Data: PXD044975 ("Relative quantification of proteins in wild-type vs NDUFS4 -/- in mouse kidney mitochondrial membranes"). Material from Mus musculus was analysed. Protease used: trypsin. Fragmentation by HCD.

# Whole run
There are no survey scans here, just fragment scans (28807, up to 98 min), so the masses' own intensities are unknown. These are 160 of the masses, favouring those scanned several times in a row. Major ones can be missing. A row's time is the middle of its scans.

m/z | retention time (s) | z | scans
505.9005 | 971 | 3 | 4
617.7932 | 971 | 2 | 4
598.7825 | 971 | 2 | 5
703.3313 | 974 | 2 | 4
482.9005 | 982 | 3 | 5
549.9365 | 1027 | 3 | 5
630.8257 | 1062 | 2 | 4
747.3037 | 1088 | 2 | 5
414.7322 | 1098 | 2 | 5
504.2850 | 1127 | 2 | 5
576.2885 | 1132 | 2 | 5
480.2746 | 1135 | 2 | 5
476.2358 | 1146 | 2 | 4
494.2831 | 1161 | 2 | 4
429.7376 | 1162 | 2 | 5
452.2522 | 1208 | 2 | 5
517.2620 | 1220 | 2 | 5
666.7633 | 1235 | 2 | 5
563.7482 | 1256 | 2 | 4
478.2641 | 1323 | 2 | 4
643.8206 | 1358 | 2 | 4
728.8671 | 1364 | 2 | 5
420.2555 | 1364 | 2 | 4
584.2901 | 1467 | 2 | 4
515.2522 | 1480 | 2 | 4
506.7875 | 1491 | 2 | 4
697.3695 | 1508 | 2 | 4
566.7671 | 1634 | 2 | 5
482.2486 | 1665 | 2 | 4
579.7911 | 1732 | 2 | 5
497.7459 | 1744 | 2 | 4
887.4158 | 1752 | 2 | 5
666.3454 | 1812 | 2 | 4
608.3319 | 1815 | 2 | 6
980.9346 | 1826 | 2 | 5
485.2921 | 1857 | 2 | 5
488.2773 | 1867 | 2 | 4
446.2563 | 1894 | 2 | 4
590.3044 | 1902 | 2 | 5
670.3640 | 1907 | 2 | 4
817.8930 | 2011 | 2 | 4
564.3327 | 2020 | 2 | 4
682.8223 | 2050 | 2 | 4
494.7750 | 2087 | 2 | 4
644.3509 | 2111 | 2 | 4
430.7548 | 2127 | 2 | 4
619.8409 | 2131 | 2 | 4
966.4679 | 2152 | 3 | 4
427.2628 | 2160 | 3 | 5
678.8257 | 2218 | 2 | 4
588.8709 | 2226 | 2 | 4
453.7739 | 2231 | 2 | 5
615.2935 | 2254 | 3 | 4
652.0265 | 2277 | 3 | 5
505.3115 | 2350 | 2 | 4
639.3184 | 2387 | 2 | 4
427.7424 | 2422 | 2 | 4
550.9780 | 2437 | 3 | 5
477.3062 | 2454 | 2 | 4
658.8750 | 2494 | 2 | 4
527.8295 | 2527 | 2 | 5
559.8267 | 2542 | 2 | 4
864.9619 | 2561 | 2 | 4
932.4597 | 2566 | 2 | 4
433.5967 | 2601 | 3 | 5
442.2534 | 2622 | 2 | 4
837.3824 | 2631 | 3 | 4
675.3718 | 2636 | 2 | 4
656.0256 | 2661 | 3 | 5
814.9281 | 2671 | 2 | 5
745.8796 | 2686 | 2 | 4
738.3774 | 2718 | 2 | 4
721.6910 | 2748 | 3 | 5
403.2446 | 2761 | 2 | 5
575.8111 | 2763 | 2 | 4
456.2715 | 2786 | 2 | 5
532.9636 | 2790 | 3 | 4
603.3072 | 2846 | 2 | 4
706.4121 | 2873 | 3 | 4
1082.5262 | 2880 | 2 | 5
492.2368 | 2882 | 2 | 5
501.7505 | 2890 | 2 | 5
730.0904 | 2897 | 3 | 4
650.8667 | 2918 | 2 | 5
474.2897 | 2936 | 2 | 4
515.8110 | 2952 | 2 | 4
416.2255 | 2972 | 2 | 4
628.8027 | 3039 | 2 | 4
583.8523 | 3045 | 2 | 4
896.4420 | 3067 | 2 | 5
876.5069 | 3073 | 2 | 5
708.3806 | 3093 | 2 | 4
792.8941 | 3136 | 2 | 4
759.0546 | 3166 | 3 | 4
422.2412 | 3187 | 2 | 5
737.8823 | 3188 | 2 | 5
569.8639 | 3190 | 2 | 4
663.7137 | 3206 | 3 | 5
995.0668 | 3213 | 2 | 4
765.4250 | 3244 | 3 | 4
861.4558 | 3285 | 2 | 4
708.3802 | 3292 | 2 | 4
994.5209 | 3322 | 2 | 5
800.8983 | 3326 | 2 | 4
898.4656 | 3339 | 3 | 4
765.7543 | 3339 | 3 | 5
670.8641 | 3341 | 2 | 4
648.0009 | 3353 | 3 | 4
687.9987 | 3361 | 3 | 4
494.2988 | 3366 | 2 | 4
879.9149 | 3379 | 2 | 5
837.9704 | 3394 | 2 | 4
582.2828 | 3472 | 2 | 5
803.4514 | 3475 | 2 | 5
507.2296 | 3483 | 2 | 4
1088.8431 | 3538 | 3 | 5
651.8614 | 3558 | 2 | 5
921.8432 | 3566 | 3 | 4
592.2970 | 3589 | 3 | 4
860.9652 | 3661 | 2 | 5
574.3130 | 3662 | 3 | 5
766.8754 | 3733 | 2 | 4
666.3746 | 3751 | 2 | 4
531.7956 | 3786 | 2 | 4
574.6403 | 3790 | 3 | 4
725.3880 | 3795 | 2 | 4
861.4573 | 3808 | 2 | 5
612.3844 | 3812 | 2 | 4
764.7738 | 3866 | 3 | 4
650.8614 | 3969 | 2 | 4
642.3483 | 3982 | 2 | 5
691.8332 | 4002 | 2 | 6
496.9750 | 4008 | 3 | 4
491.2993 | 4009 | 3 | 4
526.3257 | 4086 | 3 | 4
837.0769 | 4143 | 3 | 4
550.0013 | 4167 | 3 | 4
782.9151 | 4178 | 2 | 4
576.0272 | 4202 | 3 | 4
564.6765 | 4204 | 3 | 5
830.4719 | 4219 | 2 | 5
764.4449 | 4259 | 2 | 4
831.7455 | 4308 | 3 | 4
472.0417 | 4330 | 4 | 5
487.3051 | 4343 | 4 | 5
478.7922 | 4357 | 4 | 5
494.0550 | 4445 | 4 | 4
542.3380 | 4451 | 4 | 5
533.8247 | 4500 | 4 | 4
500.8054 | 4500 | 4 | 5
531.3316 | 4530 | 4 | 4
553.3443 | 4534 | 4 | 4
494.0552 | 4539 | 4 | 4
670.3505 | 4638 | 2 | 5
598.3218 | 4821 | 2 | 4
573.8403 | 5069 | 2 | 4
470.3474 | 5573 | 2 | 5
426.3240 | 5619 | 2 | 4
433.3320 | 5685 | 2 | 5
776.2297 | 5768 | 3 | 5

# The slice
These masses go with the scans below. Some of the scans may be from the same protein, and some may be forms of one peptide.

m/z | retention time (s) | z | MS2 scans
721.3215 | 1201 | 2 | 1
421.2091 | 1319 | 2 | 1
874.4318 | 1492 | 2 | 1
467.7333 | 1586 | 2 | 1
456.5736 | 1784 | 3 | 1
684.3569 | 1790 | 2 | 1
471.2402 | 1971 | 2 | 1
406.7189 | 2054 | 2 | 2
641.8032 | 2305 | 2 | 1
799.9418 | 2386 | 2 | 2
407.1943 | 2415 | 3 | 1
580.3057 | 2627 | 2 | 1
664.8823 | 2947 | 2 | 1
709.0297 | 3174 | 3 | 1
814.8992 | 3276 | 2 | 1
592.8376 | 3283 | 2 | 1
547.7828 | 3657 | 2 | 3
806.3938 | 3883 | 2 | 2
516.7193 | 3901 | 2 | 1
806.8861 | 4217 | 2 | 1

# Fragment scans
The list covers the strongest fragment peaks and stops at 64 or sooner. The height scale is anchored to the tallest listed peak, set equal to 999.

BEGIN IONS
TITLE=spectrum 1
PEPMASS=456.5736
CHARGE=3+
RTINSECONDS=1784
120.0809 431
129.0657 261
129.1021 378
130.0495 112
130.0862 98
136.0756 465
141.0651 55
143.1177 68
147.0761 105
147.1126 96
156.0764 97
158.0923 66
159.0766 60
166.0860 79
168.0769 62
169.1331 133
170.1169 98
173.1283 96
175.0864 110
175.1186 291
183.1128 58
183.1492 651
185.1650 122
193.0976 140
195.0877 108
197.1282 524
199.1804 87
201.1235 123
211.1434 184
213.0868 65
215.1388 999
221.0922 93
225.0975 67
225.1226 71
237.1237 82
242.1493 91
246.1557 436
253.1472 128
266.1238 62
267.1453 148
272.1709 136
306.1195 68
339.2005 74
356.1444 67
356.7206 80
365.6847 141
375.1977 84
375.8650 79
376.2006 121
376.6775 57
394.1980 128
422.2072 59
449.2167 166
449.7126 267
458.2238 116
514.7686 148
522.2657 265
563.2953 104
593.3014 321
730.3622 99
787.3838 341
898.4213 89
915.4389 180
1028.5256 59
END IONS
Best hit: EIPLQGHAFEAR, probability 0.99
From: Methylcrotonoyl-CoA carboxylase subunit alpha, mitochondrial (Mccc1, Q99MR8)
Peak annotations: imm F 120.0809, y1-NH3 158.0923, y1 175.1186, IP-CO internal 183.1492, GH internal 195.0877, IP internal 211.1434, a2 215.1388, b2-H2O 225.1226, LQ internal 242.1493, y2 246.1557, GHA internal 266.1238, PLQ internal 339.2005, y6++ 365.6847, y3 375.1977, y10+++ 375.8650, y7++ 394.1980, y8-H2O++ 449.2167, y8-NH3++ 449.7126, y8++ 458.2238, y9++ 514.7686, y4 522.2657, y10++ 563.2953, y5 593.3014, y6 730.3622, y7 787.3838, y8-NH3 898.4213, y8 915.4389, y9 1028.5256

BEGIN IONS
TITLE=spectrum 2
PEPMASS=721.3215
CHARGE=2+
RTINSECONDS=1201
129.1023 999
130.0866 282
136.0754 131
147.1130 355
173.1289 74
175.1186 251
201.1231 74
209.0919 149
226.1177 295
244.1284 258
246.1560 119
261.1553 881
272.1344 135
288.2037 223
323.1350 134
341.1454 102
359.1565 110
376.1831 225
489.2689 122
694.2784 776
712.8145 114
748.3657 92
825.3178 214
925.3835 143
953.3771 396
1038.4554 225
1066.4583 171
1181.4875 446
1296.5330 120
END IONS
Best hit: RDGSYDMQIDNK, probability 0.99
From: Methylcrotonoyl-CoA carboxylase subunit alpha, mitochondrial (Mccc1, Q99MR8)
Peak annotations: y1-H2O 129.1023, y1-NH3 130.0866, imm Y 136.0754, y1 147.1130, y2-NH3 244.1284, y2 261.1553, b2 272.1344, y3-NH3 359.1565, y3 376.1831, y4 489.2689, b6 694.2784, precursor-NH3++ 712.8145, y6 748.3657, b7 825.3178, a8 925.3835, b8 953.3771, b9 1066.4583, b10 1181.4875

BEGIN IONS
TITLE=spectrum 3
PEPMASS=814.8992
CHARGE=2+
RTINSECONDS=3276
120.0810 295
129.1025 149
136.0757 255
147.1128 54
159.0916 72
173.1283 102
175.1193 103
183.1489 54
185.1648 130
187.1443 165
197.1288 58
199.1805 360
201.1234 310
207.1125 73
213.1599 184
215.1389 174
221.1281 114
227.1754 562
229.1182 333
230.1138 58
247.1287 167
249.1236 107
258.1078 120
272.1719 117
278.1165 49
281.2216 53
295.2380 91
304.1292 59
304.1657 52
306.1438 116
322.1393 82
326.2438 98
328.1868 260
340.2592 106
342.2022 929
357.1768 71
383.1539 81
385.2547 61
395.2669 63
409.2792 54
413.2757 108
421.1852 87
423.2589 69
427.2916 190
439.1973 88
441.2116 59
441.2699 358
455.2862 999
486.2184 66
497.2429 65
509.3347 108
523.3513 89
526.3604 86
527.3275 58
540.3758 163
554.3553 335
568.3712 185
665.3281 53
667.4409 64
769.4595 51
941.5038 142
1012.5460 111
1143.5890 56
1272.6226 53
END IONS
Best hit: DLQEMAGDEIAALPR, probability 0.99
From: Small ribosomal subunit protein uS14m (Mrps14, Q9CR88)
Peak annotations: y1 175.1193, a2 201.1234, b2 229.1182, y2 272.1719, b3 357.1768, y3 385.2547, b4 486.2184, y5 527.3275, y7 769.4595, y9 941.5038, y10 1012.5460, y11 1143.5890, y12 1272.6226

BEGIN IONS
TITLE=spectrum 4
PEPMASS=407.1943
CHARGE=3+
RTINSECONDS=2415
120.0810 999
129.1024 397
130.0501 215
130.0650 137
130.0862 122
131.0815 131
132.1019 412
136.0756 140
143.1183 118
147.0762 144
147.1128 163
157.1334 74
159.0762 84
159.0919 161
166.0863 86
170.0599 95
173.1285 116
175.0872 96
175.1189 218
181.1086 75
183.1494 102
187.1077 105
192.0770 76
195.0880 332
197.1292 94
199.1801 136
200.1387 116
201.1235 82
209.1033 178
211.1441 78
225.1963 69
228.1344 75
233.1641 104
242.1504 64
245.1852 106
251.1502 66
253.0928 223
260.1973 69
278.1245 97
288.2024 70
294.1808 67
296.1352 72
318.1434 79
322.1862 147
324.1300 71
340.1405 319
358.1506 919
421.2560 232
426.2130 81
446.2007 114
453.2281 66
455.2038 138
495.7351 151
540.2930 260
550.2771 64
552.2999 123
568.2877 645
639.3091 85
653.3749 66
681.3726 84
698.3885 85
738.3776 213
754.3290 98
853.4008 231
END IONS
Best hit: ASAHDWMFRV, probability 0.95
From: Branched-chain-amino-acid aminotransferase, mitochondrial (Bcat2, O35855)
Peak annotations: imm F 120.0810, a2 131.0815, b2 159.0762, imm W 159.0919, b4-H2O++ 175.0872, SAH-H2O internal 278.1245, SAH internal 296.1352, AHD internal 324.1300, y3 421.2560, y7++ 495.7351, y4 552.2999, y5 738.3776, y6 853.4008

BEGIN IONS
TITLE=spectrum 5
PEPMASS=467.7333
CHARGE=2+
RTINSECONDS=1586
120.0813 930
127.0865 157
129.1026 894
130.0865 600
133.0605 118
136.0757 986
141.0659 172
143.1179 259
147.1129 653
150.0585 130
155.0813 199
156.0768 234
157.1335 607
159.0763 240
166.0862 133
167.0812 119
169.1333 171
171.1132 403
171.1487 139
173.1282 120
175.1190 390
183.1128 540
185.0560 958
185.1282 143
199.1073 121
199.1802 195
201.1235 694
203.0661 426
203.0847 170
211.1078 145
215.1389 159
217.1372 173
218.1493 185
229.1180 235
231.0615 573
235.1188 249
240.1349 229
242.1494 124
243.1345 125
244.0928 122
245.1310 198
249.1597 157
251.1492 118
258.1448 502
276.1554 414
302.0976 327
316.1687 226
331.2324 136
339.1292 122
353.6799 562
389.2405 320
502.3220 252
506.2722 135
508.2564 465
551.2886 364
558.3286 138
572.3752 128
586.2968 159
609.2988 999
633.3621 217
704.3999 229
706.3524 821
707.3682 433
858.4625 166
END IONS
Best hit: DDAMLIEK, probability 0.99
From: Methylcrotonoyl-CoA carboxylase subunit alpha, mitochondrial (Mccc1, Q99MR8)
Peak annotations: y1-H2O 129.1026, y1-NH3 130.0865, y1 147.1129, a2 203.0661, b2 231.0615, y2-H2O 258.1448, y2 276.1554, b3 302.0976, AML internal 316.1687, y3 389.2405, y4 502.3220, y5 633.3621, y6 704.3999

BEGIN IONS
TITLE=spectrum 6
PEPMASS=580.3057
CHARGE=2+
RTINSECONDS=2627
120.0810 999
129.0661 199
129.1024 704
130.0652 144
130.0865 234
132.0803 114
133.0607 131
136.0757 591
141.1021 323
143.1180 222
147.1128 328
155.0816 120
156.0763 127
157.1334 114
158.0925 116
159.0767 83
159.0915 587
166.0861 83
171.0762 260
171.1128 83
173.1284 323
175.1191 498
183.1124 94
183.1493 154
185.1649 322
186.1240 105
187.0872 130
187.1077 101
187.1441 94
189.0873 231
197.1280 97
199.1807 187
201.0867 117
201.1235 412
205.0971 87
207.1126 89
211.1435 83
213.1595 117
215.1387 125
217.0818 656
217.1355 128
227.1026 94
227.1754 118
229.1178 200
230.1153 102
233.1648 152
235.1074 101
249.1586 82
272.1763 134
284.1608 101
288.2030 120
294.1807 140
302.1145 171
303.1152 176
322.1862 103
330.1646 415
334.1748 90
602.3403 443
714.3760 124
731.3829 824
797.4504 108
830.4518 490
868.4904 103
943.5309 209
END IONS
Best hit: TDLVEWQLR, probability 0.90
From: Methylcrotonoyl-CoA carboxylase subunit alpha, mitochondrial (Mccc1, Q99MR8)
Peak annotations: y1-NH3 158.0925, imm W 159.0915, y1 175.1191, a2 189.0873, b2 217.0818, y2 288.2030, b3 330.1646, y4 602.3403, y5 731.3829, y6 830.4518, y7 943.5309

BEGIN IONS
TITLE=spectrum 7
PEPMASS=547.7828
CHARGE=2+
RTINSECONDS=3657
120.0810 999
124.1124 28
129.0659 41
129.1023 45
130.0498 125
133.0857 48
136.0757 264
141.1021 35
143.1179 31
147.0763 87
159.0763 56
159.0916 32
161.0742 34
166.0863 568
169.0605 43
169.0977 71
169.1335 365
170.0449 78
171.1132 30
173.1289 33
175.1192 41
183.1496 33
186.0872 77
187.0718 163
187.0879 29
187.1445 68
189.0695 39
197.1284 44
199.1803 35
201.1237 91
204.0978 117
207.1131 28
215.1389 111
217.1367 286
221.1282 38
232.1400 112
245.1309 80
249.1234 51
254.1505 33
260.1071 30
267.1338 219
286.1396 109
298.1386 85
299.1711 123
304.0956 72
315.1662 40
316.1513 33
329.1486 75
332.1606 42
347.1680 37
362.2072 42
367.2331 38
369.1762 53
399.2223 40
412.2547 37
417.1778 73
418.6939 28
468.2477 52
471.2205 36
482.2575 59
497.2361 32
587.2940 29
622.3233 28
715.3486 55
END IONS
Best hit: LMGDLGQLTF, probability 0.99
From: NADH dehydrogenase [ubiquinone] 1 alpha subcomplex subunit 9, mitochondrial (Ndufa9, Q9DC69)
Peak annotations: imm F 120.0810, LG-CO internal 143.1179, MG-CO internal 161.0742, y1 166.0863, LG internal 171.1132, GQ internal 186.0872, LT-CO internal 187.1445, MG internal 189.0695, LT-H2O internal 197.1284, LT internal 215.1389, a2 217.1367, b2 245.1309, y2-H2O 249.1234, y2 267.1338, GDL internal 286.1396, LGQ internal 299.1711, MGD internal 304.0956, y3-H2O 362.2072, LGQL internal 412.2547, b4 417.1778, b6 587.2940, b7 715.3486

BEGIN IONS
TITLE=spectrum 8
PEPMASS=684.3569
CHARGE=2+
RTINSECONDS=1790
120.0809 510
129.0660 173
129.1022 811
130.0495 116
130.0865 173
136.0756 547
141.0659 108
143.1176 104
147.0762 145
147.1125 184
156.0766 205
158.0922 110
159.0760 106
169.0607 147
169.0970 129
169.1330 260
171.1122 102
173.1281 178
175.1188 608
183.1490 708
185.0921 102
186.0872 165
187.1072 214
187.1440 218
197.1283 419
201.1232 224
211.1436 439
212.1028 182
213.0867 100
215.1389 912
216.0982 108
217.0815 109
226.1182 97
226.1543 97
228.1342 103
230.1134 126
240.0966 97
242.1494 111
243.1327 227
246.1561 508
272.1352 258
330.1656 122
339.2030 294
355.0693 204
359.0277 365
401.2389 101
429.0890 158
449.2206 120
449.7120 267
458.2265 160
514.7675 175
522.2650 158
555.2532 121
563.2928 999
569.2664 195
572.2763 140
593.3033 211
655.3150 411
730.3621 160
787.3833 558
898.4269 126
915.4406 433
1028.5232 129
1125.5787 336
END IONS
The same neutral mass as scan 1, in a different charge state and at about the same time. The peaks in common include scan 1's y5, y6, y7, y8, y8++, y9, y9++ and y10++.
Best hit: EIPLQGHAFEAR, probability 0.99
From: Methylcrotonoyl-CoA carboxylase subunit alpha, mitochondrial (Mccc1, Q99MR8)
Peak annotations: imm F 120.0809, y1-NH3 158.0922, y1 175.1188, IP-CO internal 183.1490, QG internal 186.0872, IP internal 211.1436, a2 215.1389, LQ internal 242.1494, b2 243.1327, y2 246.1561, PLQ internal 339.2030, y8-H2O++ 449.2206, y8-NH3++ 449.7120, y8++ 458.2265, y9++ 514.7675, y4 522.2650, y10++ 563.2928, y5 593.3033, y6 730.3621, y7 787.3833, y8 915.4406, y9 1028.5232, y10 1125.5787

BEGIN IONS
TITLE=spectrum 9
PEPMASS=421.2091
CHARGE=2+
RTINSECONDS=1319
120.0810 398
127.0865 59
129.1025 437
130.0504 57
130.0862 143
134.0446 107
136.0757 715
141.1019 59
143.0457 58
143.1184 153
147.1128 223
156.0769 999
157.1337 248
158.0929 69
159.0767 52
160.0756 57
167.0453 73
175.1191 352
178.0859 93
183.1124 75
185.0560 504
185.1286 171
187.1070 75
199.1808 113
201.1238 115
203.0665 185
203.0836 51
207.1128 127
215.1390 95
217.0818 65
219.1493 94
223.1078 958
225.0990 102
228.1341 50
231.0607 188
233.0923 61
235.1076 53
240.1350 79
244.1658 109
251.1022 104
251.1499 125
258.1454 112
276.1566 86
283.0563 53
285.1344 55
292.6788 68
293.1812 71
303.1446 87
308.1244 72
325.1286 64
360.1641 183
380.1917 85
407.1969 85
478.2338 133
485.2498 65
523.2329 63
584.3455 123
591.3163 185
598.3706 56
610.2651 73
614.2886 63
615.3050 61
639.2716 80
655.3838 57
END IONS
Best hit: SYLAMEK, probability 0.90
From: Methylcrotonoyl-CoA carboxylase subunit alpha, mitochondrial (Mccc1, Q99MR8)
Peak annotations: y1-H2O 129.1025, y1-NH3 130.0862, imm Y 136.0757, y1 147.1128, a2 223.1078, b2-H2O 233.0923, b2 251.1022, y2-H2O 258.1454, y2 276.1566, y3 407.1969, y4 478.2338, y5 591.3163

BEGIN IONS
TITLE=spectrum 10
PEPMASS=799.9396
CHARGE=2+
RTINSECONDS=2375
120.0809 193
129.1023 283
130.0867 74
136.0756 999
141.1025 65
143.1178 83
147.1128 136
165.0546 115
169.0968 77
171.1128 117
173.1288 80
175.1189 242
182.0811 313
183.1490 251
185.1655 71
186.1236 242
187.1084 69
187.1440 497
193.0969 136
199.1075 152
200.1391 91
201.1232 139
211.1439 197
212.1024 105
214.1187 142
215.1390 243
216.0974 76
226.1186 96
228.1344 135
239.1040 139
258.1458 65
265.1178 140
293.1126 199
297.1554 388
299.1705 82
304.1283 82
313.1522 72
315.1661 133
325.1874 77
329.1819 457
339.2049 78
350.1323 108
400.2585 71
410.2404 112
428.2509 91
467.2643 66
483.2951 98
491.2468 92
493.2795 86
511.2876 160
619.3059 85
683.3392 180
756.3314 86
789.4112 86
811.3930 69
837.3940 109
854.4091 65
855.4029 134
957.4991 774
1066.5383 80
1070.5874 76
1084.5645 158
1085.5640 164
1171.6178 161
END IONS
Best hit: TINVTIPAGIQTDQK, probability 0.99
From: DnaJ homolog subfamily A member 3, mitochondrial (Dnaja3, Q99M87)
Peak annotations: y1-H2O 129.1023, y1-NH3 130.0867, y1 147.1128, a2 187.1440, b2 215.1390, PAG internal 226.1186, y2-NH3 258.1458, NVT-H2O internal 297.1554, GIQ internal 299.1705, NVT internal 315.1661, b3 329.1819, IPAG internal 339.2049, a4 400.2585, b4-H2O 410.2404, b4 428.2509, PAGIQ internal 467.2643, y4 491.2468, b5-H2O 511.2876, y5 619.3059, y7 789.4112, y9 957.4991, y10 1070.5874

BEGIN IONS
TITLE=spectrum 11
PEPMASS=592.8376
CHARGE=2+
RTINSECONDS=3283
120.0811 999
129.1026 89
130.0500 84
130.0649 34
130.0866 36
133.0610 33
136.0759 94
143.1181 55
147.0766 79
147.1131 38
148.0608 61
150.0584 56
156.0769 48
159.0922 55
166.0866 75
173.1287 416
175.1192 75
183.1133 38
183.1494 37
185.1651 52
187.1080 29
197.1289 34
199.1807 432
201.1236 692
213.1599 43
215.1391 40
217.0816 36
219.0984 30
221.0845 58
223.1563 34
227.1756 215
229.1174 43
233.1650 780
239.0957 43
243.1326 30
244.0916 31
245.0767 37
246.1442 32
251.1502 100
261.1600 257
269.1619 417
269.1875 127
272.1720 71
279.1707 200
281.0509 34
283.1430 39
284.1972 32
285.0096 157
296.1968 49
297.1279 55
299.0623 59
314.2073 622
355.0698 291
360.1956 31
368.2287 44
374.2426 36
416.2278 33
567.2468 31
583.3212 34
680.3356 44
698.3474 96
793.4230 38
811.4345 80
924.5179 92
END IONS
Best hit: FILLDNTVHL, probability 0.99
From: Methylcrotonoyl-CoA carboxylase subunit alpha, mitochondrial (Mccc1, Q99MR8)
Peak annotations: imm F 120.0811, a2 233.1650, y2-H2O 251.1502, b2 261.1600, y2 269.1619, y3 368.2287, b3 374.2426, y5 583.3212, y6-H2O 680.3356, y6 698.3474, y7-H2O 793.4230, y7 811.4345, y8 924.5179

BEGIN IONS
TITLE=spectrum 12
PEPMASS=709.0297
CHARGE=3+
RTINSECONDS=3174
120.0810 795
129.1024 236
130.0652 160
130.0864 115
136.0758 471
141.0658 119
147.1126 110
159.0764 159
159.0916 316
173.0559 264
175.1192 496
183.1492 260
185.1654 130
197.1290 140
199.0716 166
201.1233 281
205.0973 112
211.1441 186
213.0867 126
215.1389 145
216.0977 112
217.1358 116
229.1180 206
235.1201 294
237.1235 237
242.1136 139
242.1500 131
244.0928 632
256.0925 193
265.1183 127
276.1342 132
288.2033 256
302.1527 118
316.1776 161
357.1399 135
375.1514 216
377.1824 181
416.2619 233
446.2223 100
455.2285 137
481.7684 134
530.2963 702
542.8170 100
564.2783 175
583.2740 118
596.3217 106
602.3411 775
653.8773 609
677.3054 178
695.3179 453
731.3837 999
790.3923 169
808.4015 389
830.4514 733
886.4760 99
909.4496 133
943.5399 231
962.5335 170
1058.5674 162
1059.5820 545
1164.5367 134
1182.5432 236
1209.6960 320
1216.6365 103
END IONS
Against scan 6, the neutral mass is about 965.47 Da heavier. Shared peaks include that scan's y1, y2, y4, y5, y6 and y7. Moved by the same mass: that scan's b2 to 1182.5432 (b11 here).
Best hit: HPVTEMITGTDLVEWQLR, probability 0.99
From: Methylcrotonoyl-CoA carboxylase subunit alpha, mitochondrial (Mccc1, Q99MR8)
Peak annotations: TG-H2O internal 141.0658, TG internal 159.0764, imm W 159.0916, y1 175.1192, PV internal 197.1290, VT internal 201.1233, IT internal 215.1389, DL internal 229.1180, b2 235.1201, QL internal 242.1500, y2 288.2033, b3-H2O 316.1776, TGTD internal 375.1514, y3 416.2619, b8-H2O++ 446.2223, b8++ 455.2285, b5 564.2783, y4 602.3411, b6-H2O 677.3054, b6 695.3179, y5 731.3837, b7-H2O 790.3923, b7 808.4015, y6 830.4514, b8 909.4496, y7 943.5399, y8 1058.5674, b11-H2O 1164.5367, b11 1182.5432, y10 1216.6365

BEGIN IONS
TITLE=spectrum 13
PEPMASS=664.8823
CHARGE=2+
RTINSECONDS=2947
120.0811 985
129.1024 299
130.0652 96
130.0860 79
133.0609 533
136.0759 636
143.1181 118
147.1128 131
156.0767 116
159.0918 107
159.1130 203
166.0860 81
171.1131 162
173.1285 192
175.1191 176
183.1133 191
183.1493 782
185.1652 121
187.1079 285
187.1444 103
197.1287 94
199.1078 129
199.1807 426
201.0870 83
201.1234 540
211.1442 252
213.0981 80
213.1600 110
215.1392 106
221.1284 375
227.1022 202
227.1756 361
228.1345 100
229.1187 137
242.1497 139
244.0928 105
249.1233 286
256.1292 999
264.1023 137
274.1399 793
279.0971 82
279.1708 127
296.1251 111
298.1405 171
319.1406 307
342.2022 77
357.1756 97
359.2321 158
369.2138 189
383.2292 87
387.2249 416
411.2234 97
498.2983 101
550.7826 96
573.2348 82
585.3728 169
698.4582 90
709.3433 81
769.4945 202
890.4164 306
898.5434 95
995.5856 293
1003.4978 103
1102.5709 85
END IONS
Best hit: SVFPEAIIIRPS, probability 0.85; anything else, probability 0.15
From: NADH dehydrogenase [ubiquinone] 1 alpha subcomplex subunit 9, mitochondrial (Ndufa9, Q9DC69)
Peak annotations: imm F 120.0811, a2 159.1130, b2 187.1079, y9++ 498.2983, y5 585.3728, y6 698.4582, y7 769.4945, y8 898.5434, y9 995.5856

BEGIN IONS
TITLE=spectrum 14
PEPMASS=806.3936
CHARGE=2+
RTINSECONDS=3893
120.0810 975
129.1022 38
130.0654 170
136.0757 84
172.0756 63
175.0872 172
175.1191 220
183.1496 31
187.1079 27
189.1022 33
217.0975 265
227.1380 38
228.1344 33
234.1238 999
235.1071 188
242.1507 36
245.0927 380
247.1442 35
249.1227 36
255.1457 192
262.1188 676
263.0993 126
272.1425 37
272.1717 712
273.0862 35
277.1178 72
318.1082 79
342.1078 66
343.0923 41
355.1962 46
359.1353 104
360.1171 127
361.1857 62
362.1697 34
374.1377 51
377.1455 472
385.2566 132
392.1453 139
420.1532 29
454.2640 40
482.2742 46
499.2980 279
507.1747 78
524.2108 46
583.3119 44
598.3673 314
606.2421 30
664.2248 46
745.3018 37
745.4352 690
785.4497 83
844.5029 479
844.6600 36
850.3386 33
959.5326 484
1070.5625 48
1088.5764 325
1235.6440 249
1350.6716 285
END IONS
Best hit: NFDFEDVFVNIPR, probability 0.99
From: NADH dehydrogenase [ubiquinone] 1 alpha subcomplex subunit 9, mitochondrial (Ndufa9, Q9DC69)
Peak annotations: imm F 120.0810, y1 175.1191, NI internal 228.1344, a2 234.1238, b2-NH3 245.0927, VF internal 247.1442, FE-CO internal 249.1227, y2-NH3 255.1457, b2 262.1188, y2 272.1717, FE internal 277.1178, b3-H2O 359.1353, b3-NH3 360.1171, FVN internal 361.1857, DVF internal 362.1697, DFE-H2O internal 374.1377, b3 377.1455, y3 385.2566, DFE internal 392.1453, y4-NH3 482.2742, y4 499.2980, DFED internal 507.1747, b4 524.2108, y5 598.3673, y6 745.4352, y7 844.5029, y8 959.5326, y9-H2O 1070.5625, y9 1088.5764, y10 1235.6440, y11 1350.6716

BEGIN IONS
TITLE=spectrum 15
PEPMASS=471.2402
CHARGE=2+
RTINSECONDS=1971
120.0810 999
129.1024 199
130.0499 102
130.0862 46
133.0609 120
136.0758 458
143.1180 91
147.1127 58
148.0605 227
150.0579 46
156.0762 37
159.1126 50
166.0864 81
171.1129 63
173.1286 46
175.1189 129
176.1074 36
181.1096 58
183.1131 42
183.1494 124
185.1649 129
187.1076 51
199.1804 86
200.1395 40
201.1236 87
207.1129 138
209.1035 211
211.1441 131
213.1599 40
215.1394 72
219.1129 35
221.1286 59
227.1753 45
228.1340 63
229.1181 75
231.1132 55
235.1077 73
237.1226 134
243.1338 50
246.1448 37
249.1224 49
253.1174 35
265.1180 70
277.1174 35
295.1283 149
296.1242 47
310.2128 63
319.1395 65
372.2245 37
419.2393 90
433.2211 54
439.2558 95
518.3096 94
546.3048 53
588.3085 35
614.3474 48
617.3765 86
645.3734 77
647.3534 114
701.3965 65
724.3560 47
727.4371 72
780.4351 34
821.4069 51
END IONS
Best hit: HAPLVEFE, probability 0.95
From: Methylcrotonoyl-CoA carboxylase subunit alpha, mitochondrial (Mccc1, Q99MR8)
Peak annotations: imm F 120.0810, y1-H2O 130.0499, y1 148.0605, a2 181.1096, b2 209.1035, y2-H2O 277.1174, y2 295.1283, PLV internal 310.2128, b4 419.2393, PLVE internal 439.2558, b5 518.3096, b6 647.3534

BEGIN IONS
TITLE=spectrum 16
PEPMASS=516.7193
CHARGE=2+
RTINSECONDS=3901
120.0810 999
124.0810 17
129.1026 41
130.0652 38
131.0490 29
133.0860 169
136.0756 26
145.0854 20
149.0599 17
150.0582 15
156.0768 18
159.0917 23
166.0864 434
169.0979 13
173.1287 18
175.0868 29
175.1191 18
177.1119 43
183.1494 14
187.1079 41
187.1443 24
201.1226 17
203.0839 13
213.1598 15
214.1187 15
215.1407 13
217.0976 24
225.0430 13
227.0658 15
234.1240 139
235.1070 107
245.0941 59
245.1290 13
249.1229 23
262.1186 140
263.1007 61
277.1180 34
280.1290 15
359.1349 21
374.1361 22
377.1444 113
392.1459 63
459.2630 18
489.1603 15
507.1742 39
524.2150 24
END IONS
Compared with scan 14, this peptide measures about 579.35 Da lighter. Shared peaks include that scan's b2, b3 and b4. Moved by the same mass: scan 14's y6 to 166.0864 (y1 here).
Best hit: NFDFEDVF, probability 0.90
From: NADH dehydrogenase [ubiquinone] 1 alpha subcomplex subunit 9, mitochondrial (Ndufa9, Q9DC69)
Peak annotations: imm F 120.0810, y1 166.0864, a2 234.1240, FD-CO internal 235.1070, b2-NH3 245.0941, FE-CO internal 249.1229, b2 262.1186, FD internal 263.1007, FE internal 277.1180, b3-H2O 359.1349, DFE-H2O internal 374.1361, b3 377.1444, DFE internal 392.1459, DFED internal 507.1742, b4 524.2150

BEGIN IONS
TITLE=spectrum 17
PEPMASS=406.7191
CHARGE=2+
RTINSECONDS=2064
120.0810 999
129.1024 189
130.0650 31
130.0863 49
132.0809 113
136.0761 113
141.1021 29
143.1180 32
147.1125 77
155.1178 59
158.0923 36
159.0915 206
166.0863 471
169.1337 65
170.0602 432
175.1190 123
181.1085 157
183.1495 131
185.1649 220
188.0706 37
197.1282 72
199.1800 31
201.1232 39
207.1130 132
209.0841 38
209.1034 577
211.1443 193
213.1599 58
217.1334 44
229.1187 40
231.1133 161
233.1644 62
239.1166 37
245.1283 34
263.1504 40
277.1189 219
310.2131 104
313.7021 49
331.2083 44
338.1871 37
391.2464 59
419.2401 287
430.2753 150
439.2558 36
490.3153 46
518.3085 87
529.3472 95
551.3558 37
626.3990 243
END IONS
Against scan 15, the neutral mass is about 129.04 Da lighter. Recurring here: that scan's b2, b4 and b5. Shifted by that mass: that scan's y2 to 166.0863 (y1 here).
Best hit: HAPLVEF, probability 0.90
From: Methylcrotonoyl-CoA carboxylase subunit alpha, mitochondrial (Mccc1, Q99MR8)
Peak annotations: imm F 120.0810, y1 166.0863, a2 181.1085, PL-CO internal 183.1495, LV-CO internal 185.1649, VE-CO internal 201.1232, b2 209.1034, PL internal 211.1443, LV internal 213.1599, VE internal 229.1187, y2-H2O 277.1189, PLV internal 310.2131, a4 391.2464, b4 419.2401, PLVE internal 439.2558, a5 490.3153, b5 518.3085

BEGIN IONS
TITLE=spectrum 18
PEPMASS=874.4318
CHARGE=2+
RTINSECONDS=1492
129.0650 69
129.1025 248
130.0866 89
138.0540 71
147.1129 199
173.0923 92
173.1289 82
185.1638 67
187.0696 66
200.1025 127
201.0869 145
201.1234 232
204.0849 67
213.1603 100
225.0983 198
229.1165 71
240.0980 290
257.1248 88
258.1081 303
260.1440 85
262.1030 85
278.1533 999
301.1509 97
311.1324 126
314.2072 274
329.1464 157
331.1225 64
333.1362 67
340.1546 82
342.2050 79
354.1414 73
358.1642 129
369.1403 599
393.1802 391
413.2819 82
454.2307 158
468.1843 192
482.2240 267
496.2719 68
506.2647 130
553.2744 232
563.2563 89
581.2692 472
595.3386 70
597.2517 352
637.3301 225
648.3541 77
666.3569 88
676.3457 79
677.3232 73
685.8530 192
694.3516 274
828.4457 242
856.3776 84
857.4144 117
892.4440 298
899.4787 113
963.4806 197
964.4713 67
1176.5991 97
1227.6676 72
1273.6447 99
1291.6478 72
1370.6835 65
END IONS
Best hit: AEGAQGGTIAPM(ox)TGTIEK, probability 0.90
From: Methylcrotonoyl-CoA carboxylase subunit alpha, mitochondrial (Mccc1, Q99MR8)
Peak annotations: y1-H2O 129.1025, y1-NH3 130.0866, y1 147.1129, a2 173.0923, b2 201.0869, b3-H2O 240.0980, GAQ internal 257.1248, b3 258.1081, a4 301.1509, b4-H2O 311.1324, b4 329.1464, y13-H2O++ 637.3301, y6 648.3541, y8-CH4SO 828.4457, y8 892.4440, y9-CH4SO 899.4787, y9 963.4806, y13-H2O 1273.6447, y13 1291.6478

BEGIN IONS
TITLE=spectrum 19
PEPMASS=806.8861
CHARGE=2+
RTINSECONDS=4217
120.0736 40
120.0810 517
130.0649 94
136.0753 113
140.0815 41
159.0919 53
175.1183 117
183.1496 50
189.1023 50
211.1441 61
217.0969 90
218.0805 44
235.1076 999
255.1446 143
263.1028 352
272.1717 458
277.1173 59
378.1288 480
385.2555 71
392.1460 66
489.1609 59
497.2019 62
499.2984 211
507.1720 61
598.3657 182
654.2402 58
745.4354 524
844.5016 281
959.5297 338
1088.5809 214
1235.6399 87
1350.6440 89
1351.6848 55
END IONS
Relative to scan 14, this peptide measures about 0.99 Da heavier. The peaks in common include scan 14's y3, y4, y5, y6, y7, y8, y9 and y10. Shifted by that mass: scan 14's b2 to 263.1028, b3 to 378.1288.
Best hit: N(deam)FDFEDVFVNIPR, probability 0.98
From: NADH dehydrogenase [ubiquinone] 1 alpha subcomplex subunit 9, mitochondrial (Ndufa9, Q9DC69)
Peak annotations: imm F 120.0810, y1 175.1183, IP-CO internal 183.1496, IP internal 211.1441, a2 235.1076, y2-NH3 255.1446, b2 263.1028, y2 272.1717, FE internal 277.1173, b3 378.1288, y3 385.2555, DFE internal 392.1460, y4 499.2984, DFED internal 507.1720, y5 598.3657, b5 654.2402, y6 745.4354, y7 844.5016, y8 959.5297, y9 1088.5809, y10 1235.6399

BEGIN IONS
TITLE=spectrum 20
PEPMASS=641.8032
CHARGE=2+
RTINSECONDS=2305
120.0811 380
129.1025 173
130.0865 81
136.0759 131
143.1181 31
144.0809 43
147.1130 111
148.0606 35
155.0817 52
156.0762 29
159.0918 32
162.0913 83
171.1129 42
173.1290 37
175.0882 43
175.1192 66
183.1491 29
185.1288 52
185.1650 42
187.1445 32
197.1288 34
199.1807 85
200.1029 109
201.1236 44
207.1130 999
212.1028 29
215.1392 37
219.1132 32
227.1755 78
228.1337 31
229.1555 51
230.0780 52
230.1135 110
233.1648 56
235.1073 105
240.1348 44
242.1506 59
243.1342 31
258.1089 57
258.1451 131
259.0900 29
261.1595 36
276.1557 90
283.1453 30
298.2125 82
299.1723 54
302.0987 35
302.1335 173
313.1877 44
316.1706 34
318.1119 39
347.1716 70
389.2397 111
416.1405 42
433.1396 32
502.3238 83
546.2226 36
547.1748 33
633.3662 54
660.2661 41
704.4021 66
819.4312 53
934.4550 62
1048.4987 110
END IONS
Relative to scan 5, the neutral mass is about 348.14 Da heavier. Recurring here: that scan's y1, y2, y3, y4, y5 and y6.
Best hit: SFNDDAMLIEK, probability 0.99
From: Methylcrotonoyl-CoA carboxylase subunit alpha, mitochondrial (Mccc1, Q99MR8)
Peak annotations: imm F 120.0811, y1-H2O 129.1025, y1-NH3 130.0865, y1 147.1130, LI-CO internal 199.1807, a2 207.1130, IE-CO internal 215.1392, LI internal 227.1755, ND internal 230.0780, b2 235.1073, IE internal 243.1342, y2-H2O 258.1451, y2 276.1557, DDA internal 302.0987, AML internal 316.1706, DAM internal 318.1119, y3 389.2397, NDDA internal 416.1405, DDAM internal 433.1396, y4 502.3238, y5 633.3662, y6 704.4021, y7 819.4312, y8 934.4550, y9 1048.4987

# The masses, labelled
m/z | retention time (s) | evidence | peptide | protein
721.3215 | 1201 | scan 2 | RDGSYDMQIDNK | Mccc1
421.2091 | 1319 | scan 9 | SYLAMEK | Mccc1
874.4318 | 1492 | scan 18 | AEGAQGGTIAPM(ox)TGTIEK | Mccc1
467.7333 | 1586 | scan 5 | DDAMLIEK | Mccc1
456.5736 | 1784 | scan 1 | EIPLQGHAFEAR | Mccc1
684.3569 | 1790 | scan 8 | EIPLQGHAFEAR | Mccc1
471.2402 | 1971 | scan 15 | HAPLVEFE | Mccc1
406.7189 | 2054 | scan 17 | HAPLVEF | Mccc1
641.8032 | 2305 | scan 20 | SFNDDAMLIEK | Mccc1
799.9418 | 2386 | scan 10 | TINVTIPAGIQTDQK | Dnaja3
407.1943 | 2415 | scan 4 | ASAHDWMFRV | Bcat2
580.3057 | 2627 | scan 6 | TDLVEWQLR | Mccc1
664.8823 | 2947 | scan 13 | SVFPEAIIIRPS | Ndufa9
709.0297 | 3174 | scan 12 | HPVTEMITGTDLVEWQLR | Mccc1
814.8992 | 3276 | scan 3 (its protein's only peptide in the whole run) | DLQEMAGDEIAALPR | Mrps14 (rests on one peptide)
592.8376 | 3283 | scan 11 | FILLDNTVHL | Mccc1
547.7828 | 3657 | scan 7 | LMGDLGQLTF | Ndufa9
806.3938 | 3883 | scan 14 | NFDFEDVFVNIPR | Ndufa9
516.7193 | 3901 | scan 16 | NFDFEDVF | Ndufa9
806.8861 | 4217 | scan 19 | N(deam)FDFEDVFVNIPR | Ndufa9

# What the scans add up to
- Scans 1, 2, 5, 6, 8, 9, 11, 12, 15, 17, 18 and 20: 11 peptides of Methylcrotonoyl-CoA carboxylase subunit alpha, mitochondrial (Mccc1, Q99MR8). These scans cover residues 102-108, 234-244, 340-357, 370-381, 566-577, 607-616, 638-655 and 704-711 of its 717 residues.
- Scans 7, 13, 14, 16 and 19: 4 peptides of NADH dehydrogenase [ubiquinone] 1 alpha subcomplex subunit 9, mitochondrial (Ndufa9, Q9DC69). These scans cover residues 96-105, 138-150 and 193-204 of its 377 residues.